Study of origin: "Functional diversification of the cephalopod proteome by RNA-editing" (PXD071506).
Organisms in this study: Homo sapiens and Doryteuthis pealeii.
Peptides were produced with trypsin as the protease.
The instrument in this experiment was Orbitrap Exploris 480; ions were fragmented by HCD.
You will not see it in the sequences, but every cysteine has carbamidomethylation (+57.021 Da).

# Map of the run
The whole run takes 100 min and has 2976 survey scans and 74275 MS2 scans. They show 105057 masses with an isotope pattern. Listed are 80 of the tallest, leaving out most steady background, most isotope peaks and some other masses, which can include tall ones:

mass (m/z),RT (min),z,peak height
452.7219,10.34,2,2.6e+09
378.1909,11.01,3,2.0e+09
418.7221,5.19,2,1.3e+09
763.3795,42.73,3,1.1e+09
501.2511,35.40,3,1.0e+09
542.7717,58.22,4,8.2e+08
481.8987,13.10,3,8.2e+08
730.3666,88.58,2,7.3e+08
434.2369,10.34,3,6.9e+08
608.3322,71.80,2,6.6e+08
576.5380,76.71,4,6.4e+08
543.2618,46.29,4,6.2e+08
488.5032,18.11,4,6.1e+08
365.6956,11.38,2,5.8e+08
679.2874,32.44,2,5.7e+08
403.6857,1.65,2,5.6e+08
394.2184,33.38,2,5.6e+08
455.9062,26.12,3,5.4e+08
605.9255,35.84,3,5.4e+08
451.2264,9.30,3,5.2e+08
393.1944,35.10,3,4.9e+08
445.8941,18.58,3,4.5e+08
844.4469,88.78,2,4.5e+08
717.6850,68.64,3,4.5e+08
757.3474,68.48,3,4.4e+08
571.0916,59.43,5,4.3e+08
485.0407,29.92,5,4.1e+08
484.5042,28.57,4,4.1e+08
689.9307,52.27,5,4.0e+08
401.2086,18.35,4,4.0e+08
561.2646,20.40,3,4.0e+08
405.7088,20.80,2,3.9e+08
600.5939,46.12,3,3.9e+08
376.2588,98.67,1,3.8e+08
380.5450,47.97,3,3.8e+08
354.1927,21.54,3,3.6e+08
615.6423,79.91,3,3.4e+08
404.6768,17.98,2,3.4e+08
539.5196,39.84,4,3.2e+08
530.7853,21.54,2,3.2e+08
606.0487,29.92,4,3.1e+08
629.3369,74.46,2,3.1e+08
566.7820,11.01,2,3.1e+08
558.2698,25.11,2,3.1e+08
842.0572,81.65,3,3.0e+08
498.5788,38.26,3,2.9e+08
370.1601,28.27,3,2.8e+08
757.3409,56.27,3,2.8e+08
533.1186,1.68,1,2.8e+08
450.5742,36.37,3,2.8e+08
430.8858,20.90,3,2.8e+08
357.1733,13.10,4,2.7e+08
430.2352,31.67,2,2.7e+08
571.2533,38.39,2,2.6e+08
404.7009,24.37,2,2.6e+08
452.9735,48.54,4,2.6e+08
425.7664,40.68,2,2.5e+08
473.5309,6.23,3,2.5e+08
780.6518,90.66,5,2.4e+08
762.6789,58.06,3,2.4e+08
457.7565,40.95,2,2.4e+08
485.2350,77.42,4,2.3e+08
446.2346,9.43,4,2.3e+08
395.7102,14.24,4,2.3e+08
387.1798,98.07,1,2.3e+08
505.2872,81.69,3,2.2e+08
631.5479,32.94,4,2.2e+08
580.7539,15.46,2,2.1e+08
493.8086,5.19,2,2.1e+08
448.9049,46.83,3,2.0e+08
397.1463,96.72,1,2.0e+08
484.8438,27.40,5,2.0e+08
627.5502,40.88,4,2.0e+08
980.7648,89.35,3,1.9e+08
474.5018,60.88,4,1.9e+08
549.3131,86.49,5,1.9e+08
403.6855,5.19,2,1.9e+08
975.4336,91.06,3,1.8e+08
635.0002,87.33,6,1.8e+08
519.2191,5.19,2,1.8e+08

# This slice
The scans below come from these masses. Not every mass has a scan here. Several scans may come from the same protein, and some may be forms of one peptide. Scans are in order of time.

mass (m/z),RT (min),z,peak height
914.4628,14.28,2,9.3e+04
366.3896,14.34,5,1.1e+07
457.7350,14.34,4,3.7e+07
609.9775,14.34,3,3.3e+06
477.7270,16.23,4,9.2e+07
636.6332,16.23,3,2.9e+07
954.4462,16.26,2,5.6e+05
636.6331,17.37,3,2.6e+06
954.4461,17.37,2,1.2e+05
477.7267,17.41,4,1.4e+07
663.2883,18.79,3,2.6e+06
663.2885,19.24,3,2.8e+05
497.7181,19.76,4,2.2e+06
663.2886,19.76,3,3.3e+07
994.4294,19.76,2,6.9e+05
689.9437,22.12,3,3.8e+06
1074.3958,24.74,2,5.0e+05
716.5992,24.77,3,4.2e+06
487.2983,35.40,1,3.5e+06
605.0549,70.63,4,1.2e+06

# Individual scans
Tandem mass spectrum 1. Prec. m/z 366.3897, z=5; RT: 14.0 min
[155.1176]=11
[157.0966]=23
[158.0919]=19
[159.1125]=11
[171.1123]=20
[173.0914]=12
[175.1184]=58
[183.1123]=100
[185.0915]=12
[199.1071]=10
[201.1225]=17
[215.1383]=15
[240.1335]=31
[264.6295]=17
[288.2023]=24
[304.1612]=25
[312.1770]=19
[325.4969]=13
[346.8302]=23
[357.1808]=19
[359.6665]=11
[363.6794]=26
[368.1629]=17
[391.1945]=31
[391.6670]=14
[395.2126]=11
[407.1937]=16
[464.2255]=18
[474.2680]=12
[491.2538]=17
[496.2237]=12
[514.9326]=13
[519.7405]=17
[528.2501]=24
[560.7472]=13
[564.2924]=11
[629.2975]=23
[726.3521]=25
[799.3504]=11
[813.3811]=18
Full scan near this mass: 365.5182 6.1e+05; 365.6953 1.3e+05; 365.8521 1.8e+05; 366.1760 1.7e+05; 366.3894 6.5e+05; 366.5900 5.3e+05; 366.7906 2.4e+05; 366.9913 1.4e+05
Sequences that fit:
1) SPTASEKSVKSPTHSER 99%
Marked peaks: a2 157.10, y1-NH3 158.09, internal-PT-CO 171.11, internal-TA 173.09, y1 175.12, b2 185.09, internal-PT 199.11, y4++ 264.63, y2 304.16, y6++ 363.68, y3 391.19, y7++ 407.19, y13+++ 491.25, y14+++ 514.93, y4 528.25, y10++ 564.29, y5 629.30, y6 726.35, y7 813.38

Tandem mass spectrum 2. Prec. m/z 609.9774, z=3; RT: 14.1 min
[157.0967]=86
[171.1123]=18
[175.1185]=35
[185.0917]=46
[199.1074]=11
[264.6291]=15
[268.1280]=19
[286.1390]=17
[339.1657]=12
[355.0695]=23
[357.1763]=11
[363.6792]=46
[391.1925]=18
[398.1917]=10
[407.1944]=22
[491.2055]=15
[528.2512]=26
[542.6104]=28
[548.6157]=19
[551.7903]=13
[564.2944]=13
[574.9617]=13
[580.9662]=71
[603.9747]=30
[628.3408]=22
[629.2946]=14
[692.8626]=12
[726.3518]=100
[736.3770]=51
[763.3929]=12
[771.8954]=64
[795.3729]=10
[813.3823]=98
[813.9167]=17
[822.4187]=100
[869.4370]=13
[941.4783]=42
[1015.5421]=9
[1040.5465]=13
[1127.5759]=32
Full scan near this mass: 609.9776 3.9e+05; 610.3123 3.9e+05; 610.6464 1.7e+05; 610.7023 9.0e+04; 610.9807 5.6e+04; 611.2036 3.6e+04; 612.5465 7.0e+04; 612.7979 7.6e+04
Same neutral mass as scan 1, in a different charge state and at about the same time. Recurring here: scan 1's y4, y4++, y5, y6, y6++, y7, y7++ and y10++.
Sequences that fit:
1) SPTASEKSVKSPTHSER 99%
Marked peaks: a2 157.10, internal-PT-CO 171.11, y1 175.12, b2 185.09, internal-PT 199.11, y4++ 264.63, b3-H2O 268.13, b3 286.14, b4-H2O 339.17, b4 357.18, y6++ 363.68, y3 391.19, y7-H2O++ 398.19, y7++ 407.19, y4 528.25, y15+++ 548.62, b11++ 551.79, y10++ 564.29, y16+++ 580.97, prec-H2O+++ 603.97, y11++ 628.34, y5 629.29, y12++ 692.86, y6 726.35, y13++ 736.38, y14++ 771.90, y7-H2O 795.37, y7 813.38, y15++ 822.42, b9-H2O 869.44, y8 941.48, b10 1015.54, y9 1040.55, y10 1127.58

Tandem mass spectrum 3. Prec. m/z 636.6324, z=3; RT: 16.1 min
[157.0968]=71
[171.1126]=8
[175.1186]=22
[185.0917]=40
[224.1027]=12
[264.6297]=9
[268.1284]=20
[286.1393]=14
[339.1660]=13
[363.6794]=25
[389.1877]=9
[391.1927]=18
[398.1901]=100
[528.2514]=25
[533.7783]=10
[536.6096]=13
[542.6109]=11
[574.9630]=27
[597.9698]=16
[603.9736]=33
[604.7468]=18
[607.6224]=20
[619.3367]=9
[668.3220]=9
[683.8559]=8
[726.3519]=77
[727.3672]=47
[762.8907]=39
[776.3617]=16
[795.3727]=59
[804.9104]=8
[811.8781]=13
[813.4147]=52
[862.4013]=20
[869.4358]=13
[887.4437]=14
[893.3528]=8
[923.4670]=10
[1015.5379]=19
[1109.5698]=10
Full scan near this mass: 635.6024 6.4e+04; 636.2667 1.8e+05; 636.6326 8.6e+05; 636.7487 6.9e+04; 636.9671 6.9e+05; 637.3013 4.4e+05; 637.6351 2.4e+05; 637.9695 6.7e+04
Compared with scan 1, this peptide measures about 79.96 Da heavier. Recurring here: that scan's b2, y1, y3, y4, y4++, y6 and y6++. Shifted by that mass: scan 1's y7 to 893.35.
Sequences that fit:
1) SPTASEKSVKS(ph)PTHSER 99%
Marked peaks: a2 157.10, y1 175.12, b2 185.09, y4++ 264.63, b3-H2O 268.13, b3 286.14, b4-H2O 339.17, y6++ 363.68, y3 391.19, y7-H3PO4++ 398.19, y4 528.25, prec-H3PO4+++ 603.97, y16+++ 607.62, y11-H3PO4++ 619.34, y11++ 668.32, y12-H3PO4++ 683.86, y6 726.35, y13-H3PO4++ 727.37, y14-H3PO4++ 762.89, y13++ 776.36, y7-H3PO4 795.37, y14++ 811.88, y15-H3PO4++ 813.41, y15++ 862.40, b9-H2O 869.44, b9 887.44, y7 893.35, y8-H3PO4 923.47, b10 1015.54, y10-H3PO4 1109.57

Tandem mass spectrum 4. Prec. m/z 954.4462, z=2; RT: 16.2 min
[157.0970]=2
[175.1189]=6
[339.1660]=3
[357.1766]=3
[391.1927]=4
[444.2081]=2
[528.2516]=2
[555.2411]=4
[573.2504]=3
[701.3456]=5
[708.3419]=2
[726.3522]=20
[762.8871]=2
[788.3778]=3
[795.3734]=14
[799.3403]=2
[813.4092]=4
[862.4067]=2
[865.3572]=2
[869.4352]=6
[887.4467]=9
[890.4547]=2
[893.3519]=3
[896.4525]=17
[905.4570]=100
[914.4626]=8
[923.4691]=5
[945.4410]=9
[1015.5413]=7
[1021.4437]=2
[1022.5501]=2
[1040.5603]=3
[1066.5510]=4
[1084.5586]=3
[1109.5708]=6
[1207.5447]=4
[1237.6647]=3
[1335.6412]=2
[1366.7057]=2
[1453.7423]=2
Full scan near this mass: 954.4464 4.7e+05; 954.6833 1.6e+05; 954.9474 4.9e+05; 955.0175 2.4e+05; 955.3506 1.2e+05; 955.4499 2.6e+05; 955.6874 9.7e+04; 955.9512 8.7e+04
Same neutral mass as scan 3, in a different charge state and at about the same time. Shared peaks include scan 3's b9, b10, y1, y3, y4, y6, y7 and y15++.
Sequences that fit:
1) SPTASEKSVKS(ph)PTHSER 98%
Marked peaks: a2 157.10, y1 175.12, b4-H2O 339.17, b4 357.18, y3 391.19, b5 444.21, y4 528.25, b6-H2O 555.24, b6 573.25, b7 701.35, y6-H2O 708.34, y6 726.35, y14-H3PO4++ 762.89, b8 788.38, y7-H3PO4 795.37, y15-H3PO4++ 813.41, y15++ 862.41, b9-H2O 869.44, b9 887.45, y7 893.35, prec-H3PO4++ 905.46, y8-H3PO4 923.47, prec-H2O++ 945.44, b10 1015.54, y8 1021.44, b11-H3PO4 1084.56, y10-H3PO4 1109.57, y10 1207.54, y11-H3PO4 1237.66, y11 1335.64, y12-H3PO4 1366.71, y13-H3PO4 1453.74

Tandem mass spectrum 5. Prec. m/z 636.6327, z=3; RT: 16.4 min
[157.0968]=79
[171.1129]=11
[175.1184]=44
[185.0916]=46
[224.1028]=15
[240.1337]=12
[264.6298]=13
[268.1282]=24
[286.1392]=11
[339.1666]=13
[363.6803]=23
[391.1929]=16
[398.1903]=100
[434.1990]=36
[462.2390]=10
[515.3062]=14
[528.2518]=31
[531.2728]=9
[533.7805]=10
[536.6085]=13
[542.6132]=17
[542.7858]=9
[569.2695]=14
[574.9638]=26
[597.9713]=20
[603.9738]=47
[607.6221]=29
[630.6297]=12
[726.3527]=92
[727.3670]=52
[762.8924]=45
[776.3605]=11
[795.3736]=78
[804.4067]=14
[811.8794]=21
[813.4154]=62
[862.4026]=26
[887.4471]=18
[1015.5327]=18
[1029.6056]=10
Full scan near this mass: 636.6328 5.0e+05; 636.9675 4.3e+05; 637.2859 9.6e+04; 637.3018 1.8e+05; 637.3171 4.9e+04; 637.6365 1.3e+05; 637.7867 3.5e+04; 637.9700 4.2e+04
The same precursor as scan 3 and at about the same time. The peaks in common include scan 3's y4, y4++, y6, y6++, y13++, y14++, y15++ and y16+++.
Sequences that fit:
1) SPTASEKSVKS(ph)PTHSER 99%
Marked peaks: a2 157.10, y1 175.12, b2 185.09, y4++ 264.63, b3-H2O 268.13, b3 286.14, b4-H2O 339.17, y6++ 363.68, y3 391.19, y7-H3PO4++ 398.19, y8-H3PO4++ 462.24, y4 528.25, b11-H3PO4++ 542.79, prec-H3PO4+++ 603.97, y16+++ 607.62, prec-H2O+++ 630.63, y6 726.35, y13-H3PO4++ 727.37, y14-H3PO4++ 762.89, y13++ 776.36, y7-H3PO4 795.37, y14++ 811.88, y15-H3PO4++ 813.42, y15++ 862.40, b9 887.45, b10 1015.53

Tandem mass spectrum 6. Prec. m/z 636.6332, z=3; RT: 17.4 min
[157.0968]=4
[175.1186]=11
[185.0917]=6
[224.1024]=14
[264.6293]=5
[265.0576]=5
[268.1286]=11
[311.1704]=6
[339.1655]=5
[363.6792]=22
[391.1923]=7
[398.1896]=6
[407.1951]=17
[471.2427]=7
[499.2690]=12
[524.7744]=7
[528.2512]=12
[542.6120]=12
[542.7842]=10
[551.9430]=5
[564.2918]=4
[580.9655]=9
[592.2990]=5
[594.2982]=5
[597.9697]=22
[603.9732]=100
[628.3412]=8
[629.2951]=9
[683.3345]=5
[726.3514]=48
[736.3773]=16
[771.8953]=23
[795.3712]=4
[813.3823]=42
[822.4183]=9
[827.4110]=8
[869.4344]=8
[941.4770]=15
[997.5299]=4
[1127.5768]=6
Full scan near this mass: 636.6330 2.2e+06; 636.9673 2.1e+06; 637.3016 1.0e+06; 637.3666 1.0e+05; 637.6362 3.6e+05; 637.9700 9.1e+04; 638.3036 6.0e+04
Same neutral mass as scan 4, at another charge. A modification may sit on another residue here, which would move the fragments between the two sites. The peaks in common include that scan's y1, y3, y4 and y6.
Sequences that fit:
1) S(ph)PTASEKSVKSPTHSER 95%
Marked peaks: internal-SP-CO 157.10, y1 175.12, internal-SP 185.09, y4++ 264.63, b2 265.06, b3-H3PO4 268.13, b4-H3PO4 339.17, y6++ 363.68, y3 391.19, y7-H2O++ 398.19, y7++ 407.20, y8++ 471.24, b10-H3PO4++ 499.27, y4 528.25, b11-H3PO4++ 542.78, y10++ 564.29, y16+++ 580.97, prec-H3PO4+++ 603.97, y11++ 628.34, y5 629.30, b7-H3PO4 683.33, y6 726.35, y13++ 736.38, y14++ 771.90, y7-H2O 795.37, y7 813.38, y15++ 822.42, b9-H3PO4 869.43, y8 941.48, b10-H3PO4 997.53, y10 1127.58

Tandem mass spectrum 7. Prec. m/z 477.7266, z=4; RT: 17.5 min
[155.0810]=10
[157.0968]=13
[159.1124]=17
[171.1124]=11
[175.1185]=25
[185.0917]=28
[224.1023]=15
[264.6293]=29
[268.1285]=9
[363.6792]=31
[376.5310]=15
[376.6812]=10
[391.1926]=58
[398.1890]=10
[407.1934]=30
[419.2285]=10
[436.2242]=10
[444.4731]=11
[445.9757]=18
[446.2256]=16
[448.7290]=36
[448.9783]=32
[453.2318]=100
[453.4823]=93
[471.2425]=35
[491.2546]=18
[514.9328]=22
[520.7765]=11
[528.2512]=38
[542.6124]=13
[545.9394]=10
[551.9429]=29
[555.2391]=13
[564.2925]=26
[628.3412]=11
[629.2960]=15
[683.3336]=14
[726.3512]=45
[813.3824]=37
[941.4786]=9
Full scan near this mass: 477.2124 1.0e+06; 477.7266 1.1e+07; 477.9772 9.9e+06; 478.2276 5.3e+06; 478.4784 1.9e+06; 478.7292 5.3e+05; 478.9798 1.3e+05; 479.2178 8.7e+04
Sequences that fit:
1) SPTAS(ph)EKSVKSPTHSER 40%
2) SPT(ph)ASEKSVKSPTHSER 30%
3) S(ph)PTASEKSVKSPTHSER 30%
Marked peaks, assuming the first: a2 157.10, y1 175.12, b2 185.09, y4++ 264.63, b3-H2O 268.13, y6++ 363.68, y10+++ 376.53, y3 391.19, y7-H2O++ 398.19, y7++ 407.19, y11+++ 419.23, prec-H3PO4++++ 453.23, prec-H3PO4++++ M+1 453.48, y8++ 471.24, y9++ 520.78, y4 528.25, b6-H3PO4 555.24, y10++ 564.29, y11++ 628.34, y5 629.30, b7-H3PO4 683.33, y6 726.35, y7 813.38, y8 941.48

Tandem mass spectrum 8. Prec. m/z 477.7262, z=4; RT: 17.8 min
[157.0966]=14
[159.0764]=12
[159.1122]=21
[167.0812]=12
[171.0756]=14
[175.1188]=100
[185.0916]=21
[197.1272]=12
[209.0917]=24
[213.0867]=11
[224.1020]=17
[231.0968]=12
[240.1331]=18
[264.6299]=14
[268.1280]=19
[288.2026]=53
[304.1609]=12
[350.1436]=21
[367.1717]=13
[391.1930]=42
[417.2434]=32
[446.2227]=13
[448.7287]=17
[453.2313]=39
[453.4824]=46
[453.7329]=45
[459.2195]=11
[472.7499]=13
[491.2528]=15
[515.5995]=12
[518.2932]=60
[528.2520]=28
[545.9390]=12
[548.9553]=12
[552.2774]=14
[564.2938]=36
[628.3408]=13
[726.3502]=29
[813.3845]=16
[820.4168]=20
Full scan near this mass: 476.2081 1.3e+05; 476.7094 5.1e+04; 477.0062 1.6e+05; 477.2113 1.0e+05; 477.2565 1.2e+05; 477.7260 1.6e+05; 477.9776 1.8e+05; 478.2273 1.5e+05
Same neutral mass as scan 3, in a different charge state, but 2 min later. A modification may sit on another residue here, which would move the fragments between the two sites. Recurring here: scan 3's y1, y3, y4, y4++ and y6.
Sequences that fit:
1) S(ph)PTASEKSVKSPTHSER 60%
2) SPTAS(ph)EKSVKSPTHSER 20%
3) SPT(ph)ASEKSVKSPTHSER 20%
Marked peaks, assuming the first: b2-H3PO4 167.08, y1 175.12, y4++ 264.63, b3-H3PO4 268.13, y2 304.16, y3 391.19, prec-H3PO4++++ 453.23, prec-H3PO4++++ M+1 453.48, prec-H3PO4++++ M+2 453.73, y13+++ 491.25, y4 528.25, y10++ 564.29, y11++ 628.34, y6 726.35, y7 813.38

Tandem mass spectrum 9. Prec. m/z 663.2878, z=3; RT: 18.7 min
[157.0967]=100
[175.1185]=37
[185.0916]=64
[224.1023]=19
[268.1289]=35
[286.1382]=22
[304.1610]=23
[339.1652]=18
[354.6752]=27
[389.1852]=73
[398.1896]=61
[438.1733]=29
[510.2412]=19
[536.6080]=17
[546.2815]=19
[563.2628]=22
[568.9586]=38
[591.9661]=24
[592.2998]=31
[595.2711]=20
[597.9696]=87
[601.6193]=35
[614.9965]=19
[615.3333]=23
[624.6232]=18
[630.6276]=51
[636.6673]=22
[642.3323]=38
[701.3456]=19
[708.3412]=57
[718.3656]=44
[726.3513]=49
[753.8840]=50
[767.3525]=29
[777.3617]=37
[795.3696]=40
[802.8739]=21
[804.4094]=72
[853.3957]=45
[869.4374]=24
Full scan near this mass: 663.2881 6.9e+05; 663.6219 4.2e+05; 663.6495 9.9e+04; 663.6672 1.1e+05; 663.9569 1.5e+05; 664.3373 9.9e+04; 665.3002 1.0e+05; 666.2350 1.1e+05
Compared with scan 5, this peptide measures about 79.97 Da heavier. Shared peaks include scan 5's b2, b3 and y1.
Sequences that fit:
1) SPTASEKS(ph)VKSPTHS(ph)ER 60%
2) SPTASEKS(ph)VKS(ph)PTHSER 25%
3) SPTASEKSVKS(ph)PTHS(ph)ER 10%
Marked peaks, assuming the first: a2 157.10, y1 175.12, b2 185.09, b3-H2O 268.13, b3 286.14, y2 304.16, b4-H2O 339.17, y6-H3PO4++ 354.68, y7-H3PO4++ 398.19, y7-H2O++ 438.17, y4-H3PO4 510.24, y10-H3PO4++ 595.27, prec-H3PO4+++ 630.63, b7 701.35, y6-H3PO4 708.34, y13-H3PO4++ 767.35, y7-H3PO4 795.37, y14-H3PO4++ 802.87, y15-H3PO4++ 853.40, b9-H3PO4 869.44

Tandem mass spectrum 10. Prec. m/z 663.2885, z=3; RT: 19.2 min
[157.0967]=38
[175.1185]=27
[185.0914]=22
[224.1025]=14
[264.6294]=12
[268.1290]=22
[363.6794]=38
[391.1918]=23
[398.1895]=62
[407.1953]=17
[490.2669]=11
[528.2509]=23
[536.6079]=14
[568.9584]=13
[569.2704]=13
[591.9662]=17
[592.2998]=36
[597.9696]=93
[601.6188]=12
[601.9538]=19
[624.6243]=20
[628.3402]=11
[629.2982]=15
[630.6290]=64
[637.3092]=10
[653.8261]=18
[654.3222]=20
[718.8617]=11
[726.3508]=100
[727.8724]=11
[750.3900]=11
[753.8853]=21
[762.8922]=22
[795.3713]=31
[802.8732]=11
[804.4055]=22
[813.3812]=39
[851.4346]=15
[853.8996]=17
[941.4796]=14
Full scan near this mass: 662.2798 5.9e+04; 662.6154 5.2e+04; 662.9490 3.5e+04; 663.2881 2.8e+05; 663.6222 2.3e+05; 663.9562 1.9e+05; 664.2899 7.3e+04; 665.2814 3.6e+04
Against scan 4, this peptide measures about 79.97 Da heavier. Recurring here: scan 4's y1, y3, y4 and y6.
Sequences that fit:
1) SPT(ph)AS(ph)EKSVKSPTHSER 55%
2) S(ph)PTAS(ph)EKSVKSPTHSER 30%
3) SPTAS(ph)EKS(ph)VKSPTHSER 5%
Marked peaks, assuming the first: a2 157.10, y1 175.12, b2 185.09, y4++ 264.63, b3-H3PO4 268.13, y6++ 363.68, y3 391.19, y7-H2O++ 398.19, y7++ 407.20, y4 528.25, y11++ 628.34, y5 629.30, prec-H3PO4+++ 630.63, y6 726.35, y14-H3PO4++ 762.89, y7-H2O 795.37, y14-H2O++ 802.87, y7 813.38, y8 941.48

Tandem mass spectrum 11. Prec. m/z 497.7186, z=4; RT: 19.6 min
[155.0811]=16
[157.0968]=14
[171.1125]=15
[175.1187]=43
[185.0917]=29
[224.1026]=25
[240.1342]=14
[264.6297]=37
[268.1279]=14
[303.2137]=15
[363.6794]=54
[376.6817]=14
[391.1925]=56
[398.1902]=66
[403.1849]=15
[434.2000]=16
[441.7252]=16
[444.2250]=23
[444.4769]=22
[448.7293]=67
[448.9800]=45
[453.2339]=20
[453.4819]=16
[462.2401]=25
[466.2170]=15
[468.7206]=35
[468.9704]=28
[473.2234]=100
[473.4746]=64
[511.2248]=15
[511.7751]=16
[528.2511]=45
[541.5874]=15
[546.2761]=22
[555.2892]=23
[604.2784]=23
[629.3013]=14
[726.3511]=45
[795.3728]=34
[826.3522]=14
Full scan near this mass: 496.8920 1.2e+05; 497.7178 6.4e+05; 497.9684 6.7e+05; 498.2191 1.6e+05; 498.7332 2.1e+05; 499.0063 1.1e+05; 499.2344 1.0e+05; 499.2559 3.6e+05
Sequences that fit:
1) SPTAS(ph)EKSVKS(ph)PTHSER 40%
2) SPT(ph)ASEKSVKS(ph)PTHSER 30%
3) S(ph)PTASEKSVKS(ph)PTHSER 30%
Marked peaks, assuming the first: a2 157.10, y1 175.12, b2 185.09, y4++ 264.63, b3-H2O 268.13, y6++ 363.68, y3 391.19, y7-H3PO4++ 398.19, y10+++ 403.18, y8-H3PO4++ 462.24, prec-H3PO4++++ 473.22, prec-H3PO4++++ M+1 473.47, y8++ 511.22, y9-H3PO4++ 511.78, y4 528.25, y10-H3PO4++ 555.29, y10++ 604.28, y5 629.30, y6 726.35, y7-H3PO4 795.37

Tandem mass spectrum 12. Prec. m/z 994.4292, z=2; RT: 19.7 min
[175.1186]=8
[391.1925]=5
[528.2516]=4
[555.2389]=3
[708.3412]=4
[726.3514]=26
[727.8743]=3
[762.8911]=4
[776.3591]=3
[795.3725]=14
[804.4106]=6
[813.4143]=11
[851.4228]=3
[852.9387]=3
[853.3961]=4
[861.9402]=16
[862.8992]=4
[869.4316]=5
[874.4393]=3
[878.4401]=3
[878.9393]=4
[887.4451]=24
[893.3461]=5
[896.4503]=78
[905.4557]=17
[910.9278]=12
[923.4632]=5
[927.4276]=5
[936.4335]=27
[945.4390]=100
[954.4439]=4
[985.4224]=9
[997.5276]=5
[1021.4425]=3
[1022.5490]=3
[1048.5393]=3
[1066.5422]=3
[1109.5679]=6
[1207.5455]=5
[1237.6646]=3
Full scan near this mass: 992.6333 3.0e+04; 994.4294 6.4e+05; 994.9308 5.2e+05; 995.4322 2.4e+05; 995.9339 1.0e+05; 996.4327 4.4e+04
Against scan 4, this peptide measures about 79.97 Da heavier. The peaks in common include that scan's y1, y3, y4, y6, y7, y8 and y10.
Sequences that fit:
1) S(ph)PTASEKSVKS(ph)PTHSER 98%
Marked peaks: y1 175.12, y3 391.19, y4 528.25, b6-H3PO4 555.24, y6-H2O 708.34, y6 726.35, y14-H3PO4++ 762.89, y13++ 776.36, y7-H3PO4 795.37, y15-H3PO4++ 813.41, y15-H2O++ 853.40, y16-H3PO4++ 861.94, b9-H3PO4 869.43, y7 893.35, y16++ 910.93, y8-H3PO4 923.46, prec-H3PO4++ 945.44, prec-H2O++ 985.42, b10-H3PO4 997.53, y8 1021.44, y10-H3PO4 1109.57, y10 1207.55, y11-H3PO4 1237.66

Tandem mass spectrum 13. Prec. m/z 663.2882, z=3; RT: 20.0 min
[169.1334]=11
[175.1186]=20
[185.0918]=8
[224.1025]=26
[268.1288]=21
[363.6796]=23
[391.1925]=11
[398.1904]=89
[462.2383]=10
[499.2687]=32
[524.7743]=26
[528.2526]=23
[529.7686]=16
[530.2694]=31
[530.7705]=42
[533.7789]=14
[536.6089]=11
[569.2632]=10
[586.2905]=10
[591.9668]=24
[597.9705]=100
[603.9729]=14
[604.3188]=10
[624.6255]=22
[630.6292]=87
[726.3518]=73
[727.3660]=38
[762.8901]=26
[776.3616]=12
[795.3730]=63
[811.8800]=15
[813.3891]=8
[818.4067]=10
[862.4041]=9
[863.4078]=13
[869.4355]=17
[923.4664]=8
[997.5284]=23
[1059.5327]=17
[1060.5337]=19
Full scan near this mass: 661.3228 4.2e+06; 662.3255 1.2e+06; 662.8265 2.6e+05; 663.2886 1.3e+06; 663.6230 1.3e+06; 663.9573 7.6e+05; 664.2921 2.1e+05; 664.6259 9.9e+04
Same neutral mass as scan 12, in a different charge state and at about the same time. The peaks in common include scan 12's y1, y3, y4, y6 and y13++.
Sequences that fit:
1) S(ph)PTASEKSVKS(ph)PTHSER 95%
Marked peaks: y1 175.12, b3-H3PO4 268.13, y6++ 363.68, y3 391.19, y7-H3PO4++ 398.19, y8-H3PO4++ 462.24, b10-H3PO4++ 499.27, y4 528.25, prec-H3PO4+++ 630.63, y6 726.35, y13-H3PO4++ 727.37, y14-H3PO4++ 762.89, y13++ 776.36, y7-H3PO4 795.37, y14++ 811.88, y15++ 862.40, b9-H3PO4 869.44, y8-H3PO4 923.47, b10-H3PO4 997.53

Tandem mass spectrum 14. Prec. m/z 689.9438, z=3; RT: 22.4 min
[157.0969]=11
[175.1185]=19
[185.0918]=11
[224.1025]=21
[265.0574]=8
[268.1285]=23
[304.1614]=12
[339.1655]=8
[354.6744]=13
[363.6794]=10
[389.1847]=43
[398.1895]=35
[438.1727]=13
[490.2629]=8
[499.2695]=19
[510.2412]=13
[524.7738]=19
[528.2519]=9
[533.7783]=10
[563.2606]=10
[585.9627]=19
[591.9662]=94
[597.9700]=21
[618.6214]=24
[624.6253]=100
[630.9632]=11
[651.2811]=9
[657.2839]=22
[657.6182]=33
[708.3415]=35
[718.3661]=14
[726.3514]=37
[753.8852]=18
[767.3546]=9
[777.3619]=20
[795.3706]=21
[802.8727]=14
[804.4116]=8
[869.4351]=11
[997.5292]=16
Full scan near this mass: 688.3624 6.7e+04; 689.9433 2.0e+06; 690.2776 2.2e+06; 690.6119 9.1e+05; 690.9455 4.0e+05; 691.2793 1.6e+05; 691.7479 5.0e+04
Sequences that fit:
1) S(ph)PTASEKS(ph)VKS(ph)PTHSER 30%
2) S(ph)PTAS(ph)EKSVKS(ph)PTHSER 25%
3) SPT(ph)ASEKS(ph)VKS(ph)PTHSER 15%
4) SPT(ph)AS(ph)EKSVKS(ph)PTHSER 10%
5) something else 20%
Marked peaks, assuming the first: y1 175.12, b2 265.06, b3-H3PO4 268.13, y2 304.16, b4-H3PO4 339.17, y6-H2O++ 354.67, y6++ 363.68, y7-H3PO4++ 398.19, y7-H2O++ 438.17, y4-H2O 510.24, y4 528.25, prec-H3PO4+++ 657.28, prec-H3PO4+++ M+1 657.62, y6-H2O 708.34, y6 726.35, y13-H3PO4++ 767.35, y7-H3PO4 795.37, y14-H3PO4++ 802.87

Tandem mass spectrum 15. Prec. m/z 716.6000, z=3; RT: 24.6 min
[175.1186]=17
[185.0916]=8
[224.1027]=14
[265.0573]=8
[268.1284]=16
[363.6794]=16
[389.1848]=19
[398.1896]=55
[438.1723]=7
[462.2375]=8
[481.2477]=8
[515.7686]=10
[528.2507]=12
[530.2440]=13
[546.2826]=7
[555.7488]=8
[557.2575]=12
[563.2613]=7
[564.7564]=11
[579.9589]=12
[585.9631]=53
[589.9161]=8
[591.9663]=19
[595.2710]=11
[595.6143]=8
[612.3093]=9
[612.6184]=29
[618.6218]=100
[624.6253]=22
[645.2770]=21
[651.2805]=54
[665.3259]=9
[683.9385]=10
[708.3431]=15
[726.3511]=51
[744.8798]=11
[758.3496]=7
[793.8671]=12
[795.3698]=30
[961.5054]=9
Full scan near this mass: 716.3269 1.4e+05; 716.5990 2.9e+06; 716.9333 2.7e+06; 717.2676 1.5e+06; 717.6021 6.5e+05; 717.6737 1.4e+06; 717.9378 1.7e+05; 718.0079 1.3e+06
Relative to scan 12, this peptide measures about 159.93 Da heavier. Shared peaks include that scan's y1, y4 and y6.
Sequences that fit:
1) S(ph)PTAS(ph)EKS(ph)VKS(ph)PTHSER 60%
2) SPT(ph)AS(ph)EKS(ph)VKS(ph)PTHSER 25%
3) something else 15%
Marked peaks, assuming the first: y1 175.12, b2 265.06, b3-H3PO4 268.13, y6++ 363.68, y7-H3PO4++ 398.19, y7-H2O++ 438.17, y8-H3PO4++ 462.24, y4 528.25, y10-H3PO4++ 595.27, prec-H3PO4+++ 683.94, y6-H2O 708.34, y6 726.35, y7-H3PO4 795.37

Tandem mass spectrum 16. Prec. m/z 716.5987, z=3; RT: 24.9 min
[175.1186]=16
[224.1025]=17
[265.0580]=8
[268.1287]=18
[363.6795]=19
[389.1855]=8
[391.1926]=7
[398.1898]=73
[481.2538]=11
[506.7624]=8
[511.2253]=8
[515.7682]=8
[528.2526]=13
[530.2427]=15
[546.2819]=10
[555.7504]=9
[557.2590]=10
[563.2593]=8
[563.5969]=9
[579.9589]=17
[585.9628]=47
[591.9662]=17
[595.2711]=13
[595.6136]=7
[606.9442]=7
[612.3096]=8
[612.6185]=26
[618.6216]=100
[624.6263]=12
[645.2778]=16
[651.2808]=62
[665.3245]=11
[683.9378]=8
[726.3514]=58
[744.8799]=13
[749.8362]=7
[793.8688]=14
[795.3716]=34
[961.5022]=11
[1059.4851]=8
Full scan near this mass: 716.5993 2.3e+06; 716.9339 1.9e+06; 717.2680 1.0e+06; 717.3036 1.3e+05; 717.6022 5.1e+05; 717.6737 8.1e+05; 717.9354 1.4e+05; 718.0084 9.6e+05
Relative to scan 12, the neutral mass is about 159.93 Da heavier. Shared peaks include scan 12's y1, y3, y4 and y6.
Sequences that fit:
1) S(ph)PTAS(ph)EKS(ph)VKS(ph)PTHSER 85%
2) S(ph)PT(ph)ASEKS(ph)VKS(ph)PTHSER 5%
Marked peaks, assuming the first: y1 175.12, b2 265.06, b3-H3PO4 268.13, y6++ 363.68, y3 391.19, y7-H3PO4++ 398.19, y8++ 511.23, y4 528.25, y10-H3PO4++ 595.27, prec-H3PO4+++ 683.94, y6 726.35, y7-H3PO4 795.37

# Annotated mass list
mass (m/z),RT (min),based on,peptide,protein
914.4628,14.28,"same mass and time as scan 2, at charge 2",SPTASEKSVKSPTHSER,NF220
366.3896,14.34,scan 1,SPTASEKSVKSPTHSER,NF220
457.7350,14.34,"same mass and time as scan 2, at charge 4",SPTASEKSVKSPTHSER,NF220
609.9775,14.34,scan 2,SPTASEKSVKSPTHSER,NF220
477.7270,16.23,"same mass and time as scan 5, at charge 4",SPTASEKSVKS(ph)PTHSER,NF220
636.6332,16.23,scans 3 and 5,SPTASEKSVKS(ph)PTHSER,NF220
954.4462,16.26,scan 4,SPTASEKSVKS(ph)PTHSER,NF220
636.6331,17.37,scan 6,S(ph)PTASEKSVKSPTHSER,NF220
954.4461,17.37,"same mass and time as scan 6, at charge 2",S(ph)PTASEKSVKSPTHSER,NF220
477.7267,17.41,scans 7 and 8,S(ph)PTASEKSVKSPTHSER (site uncertain),NF220
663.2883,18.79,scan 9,SPTASEKS(ph)VKSPTHS(ph)ER (site uncertain),NF220
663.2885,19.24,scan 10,SPT(ph)AS(ph)EKSVKSPTHSER (site uncertain),NF220
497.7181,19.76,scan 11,SPTAS(ph)EKSVKS(ph)PTHSER (site uncertain),NF220
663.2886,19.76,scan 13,S(ph)PTASEKSVKS(ph)PTHSER,NF220
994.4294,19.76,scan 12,S(ph)PTASEKSVKS(ph)PTHSER,NF220
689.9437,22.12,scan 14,S(ph)PTASEKS(ph)VKS(ph)PTHSER (site uncertain),NF220
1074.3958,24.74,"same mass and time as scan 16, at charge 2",S(ph)PTAS(ph)EKS(ph)VKS(ph)PTHSER (site uncertain),NF220
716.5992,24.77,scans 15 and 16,S(ph)PTAS(ph)EKS(ph)VKS(ph)PTHSER (site uncertain),NF220
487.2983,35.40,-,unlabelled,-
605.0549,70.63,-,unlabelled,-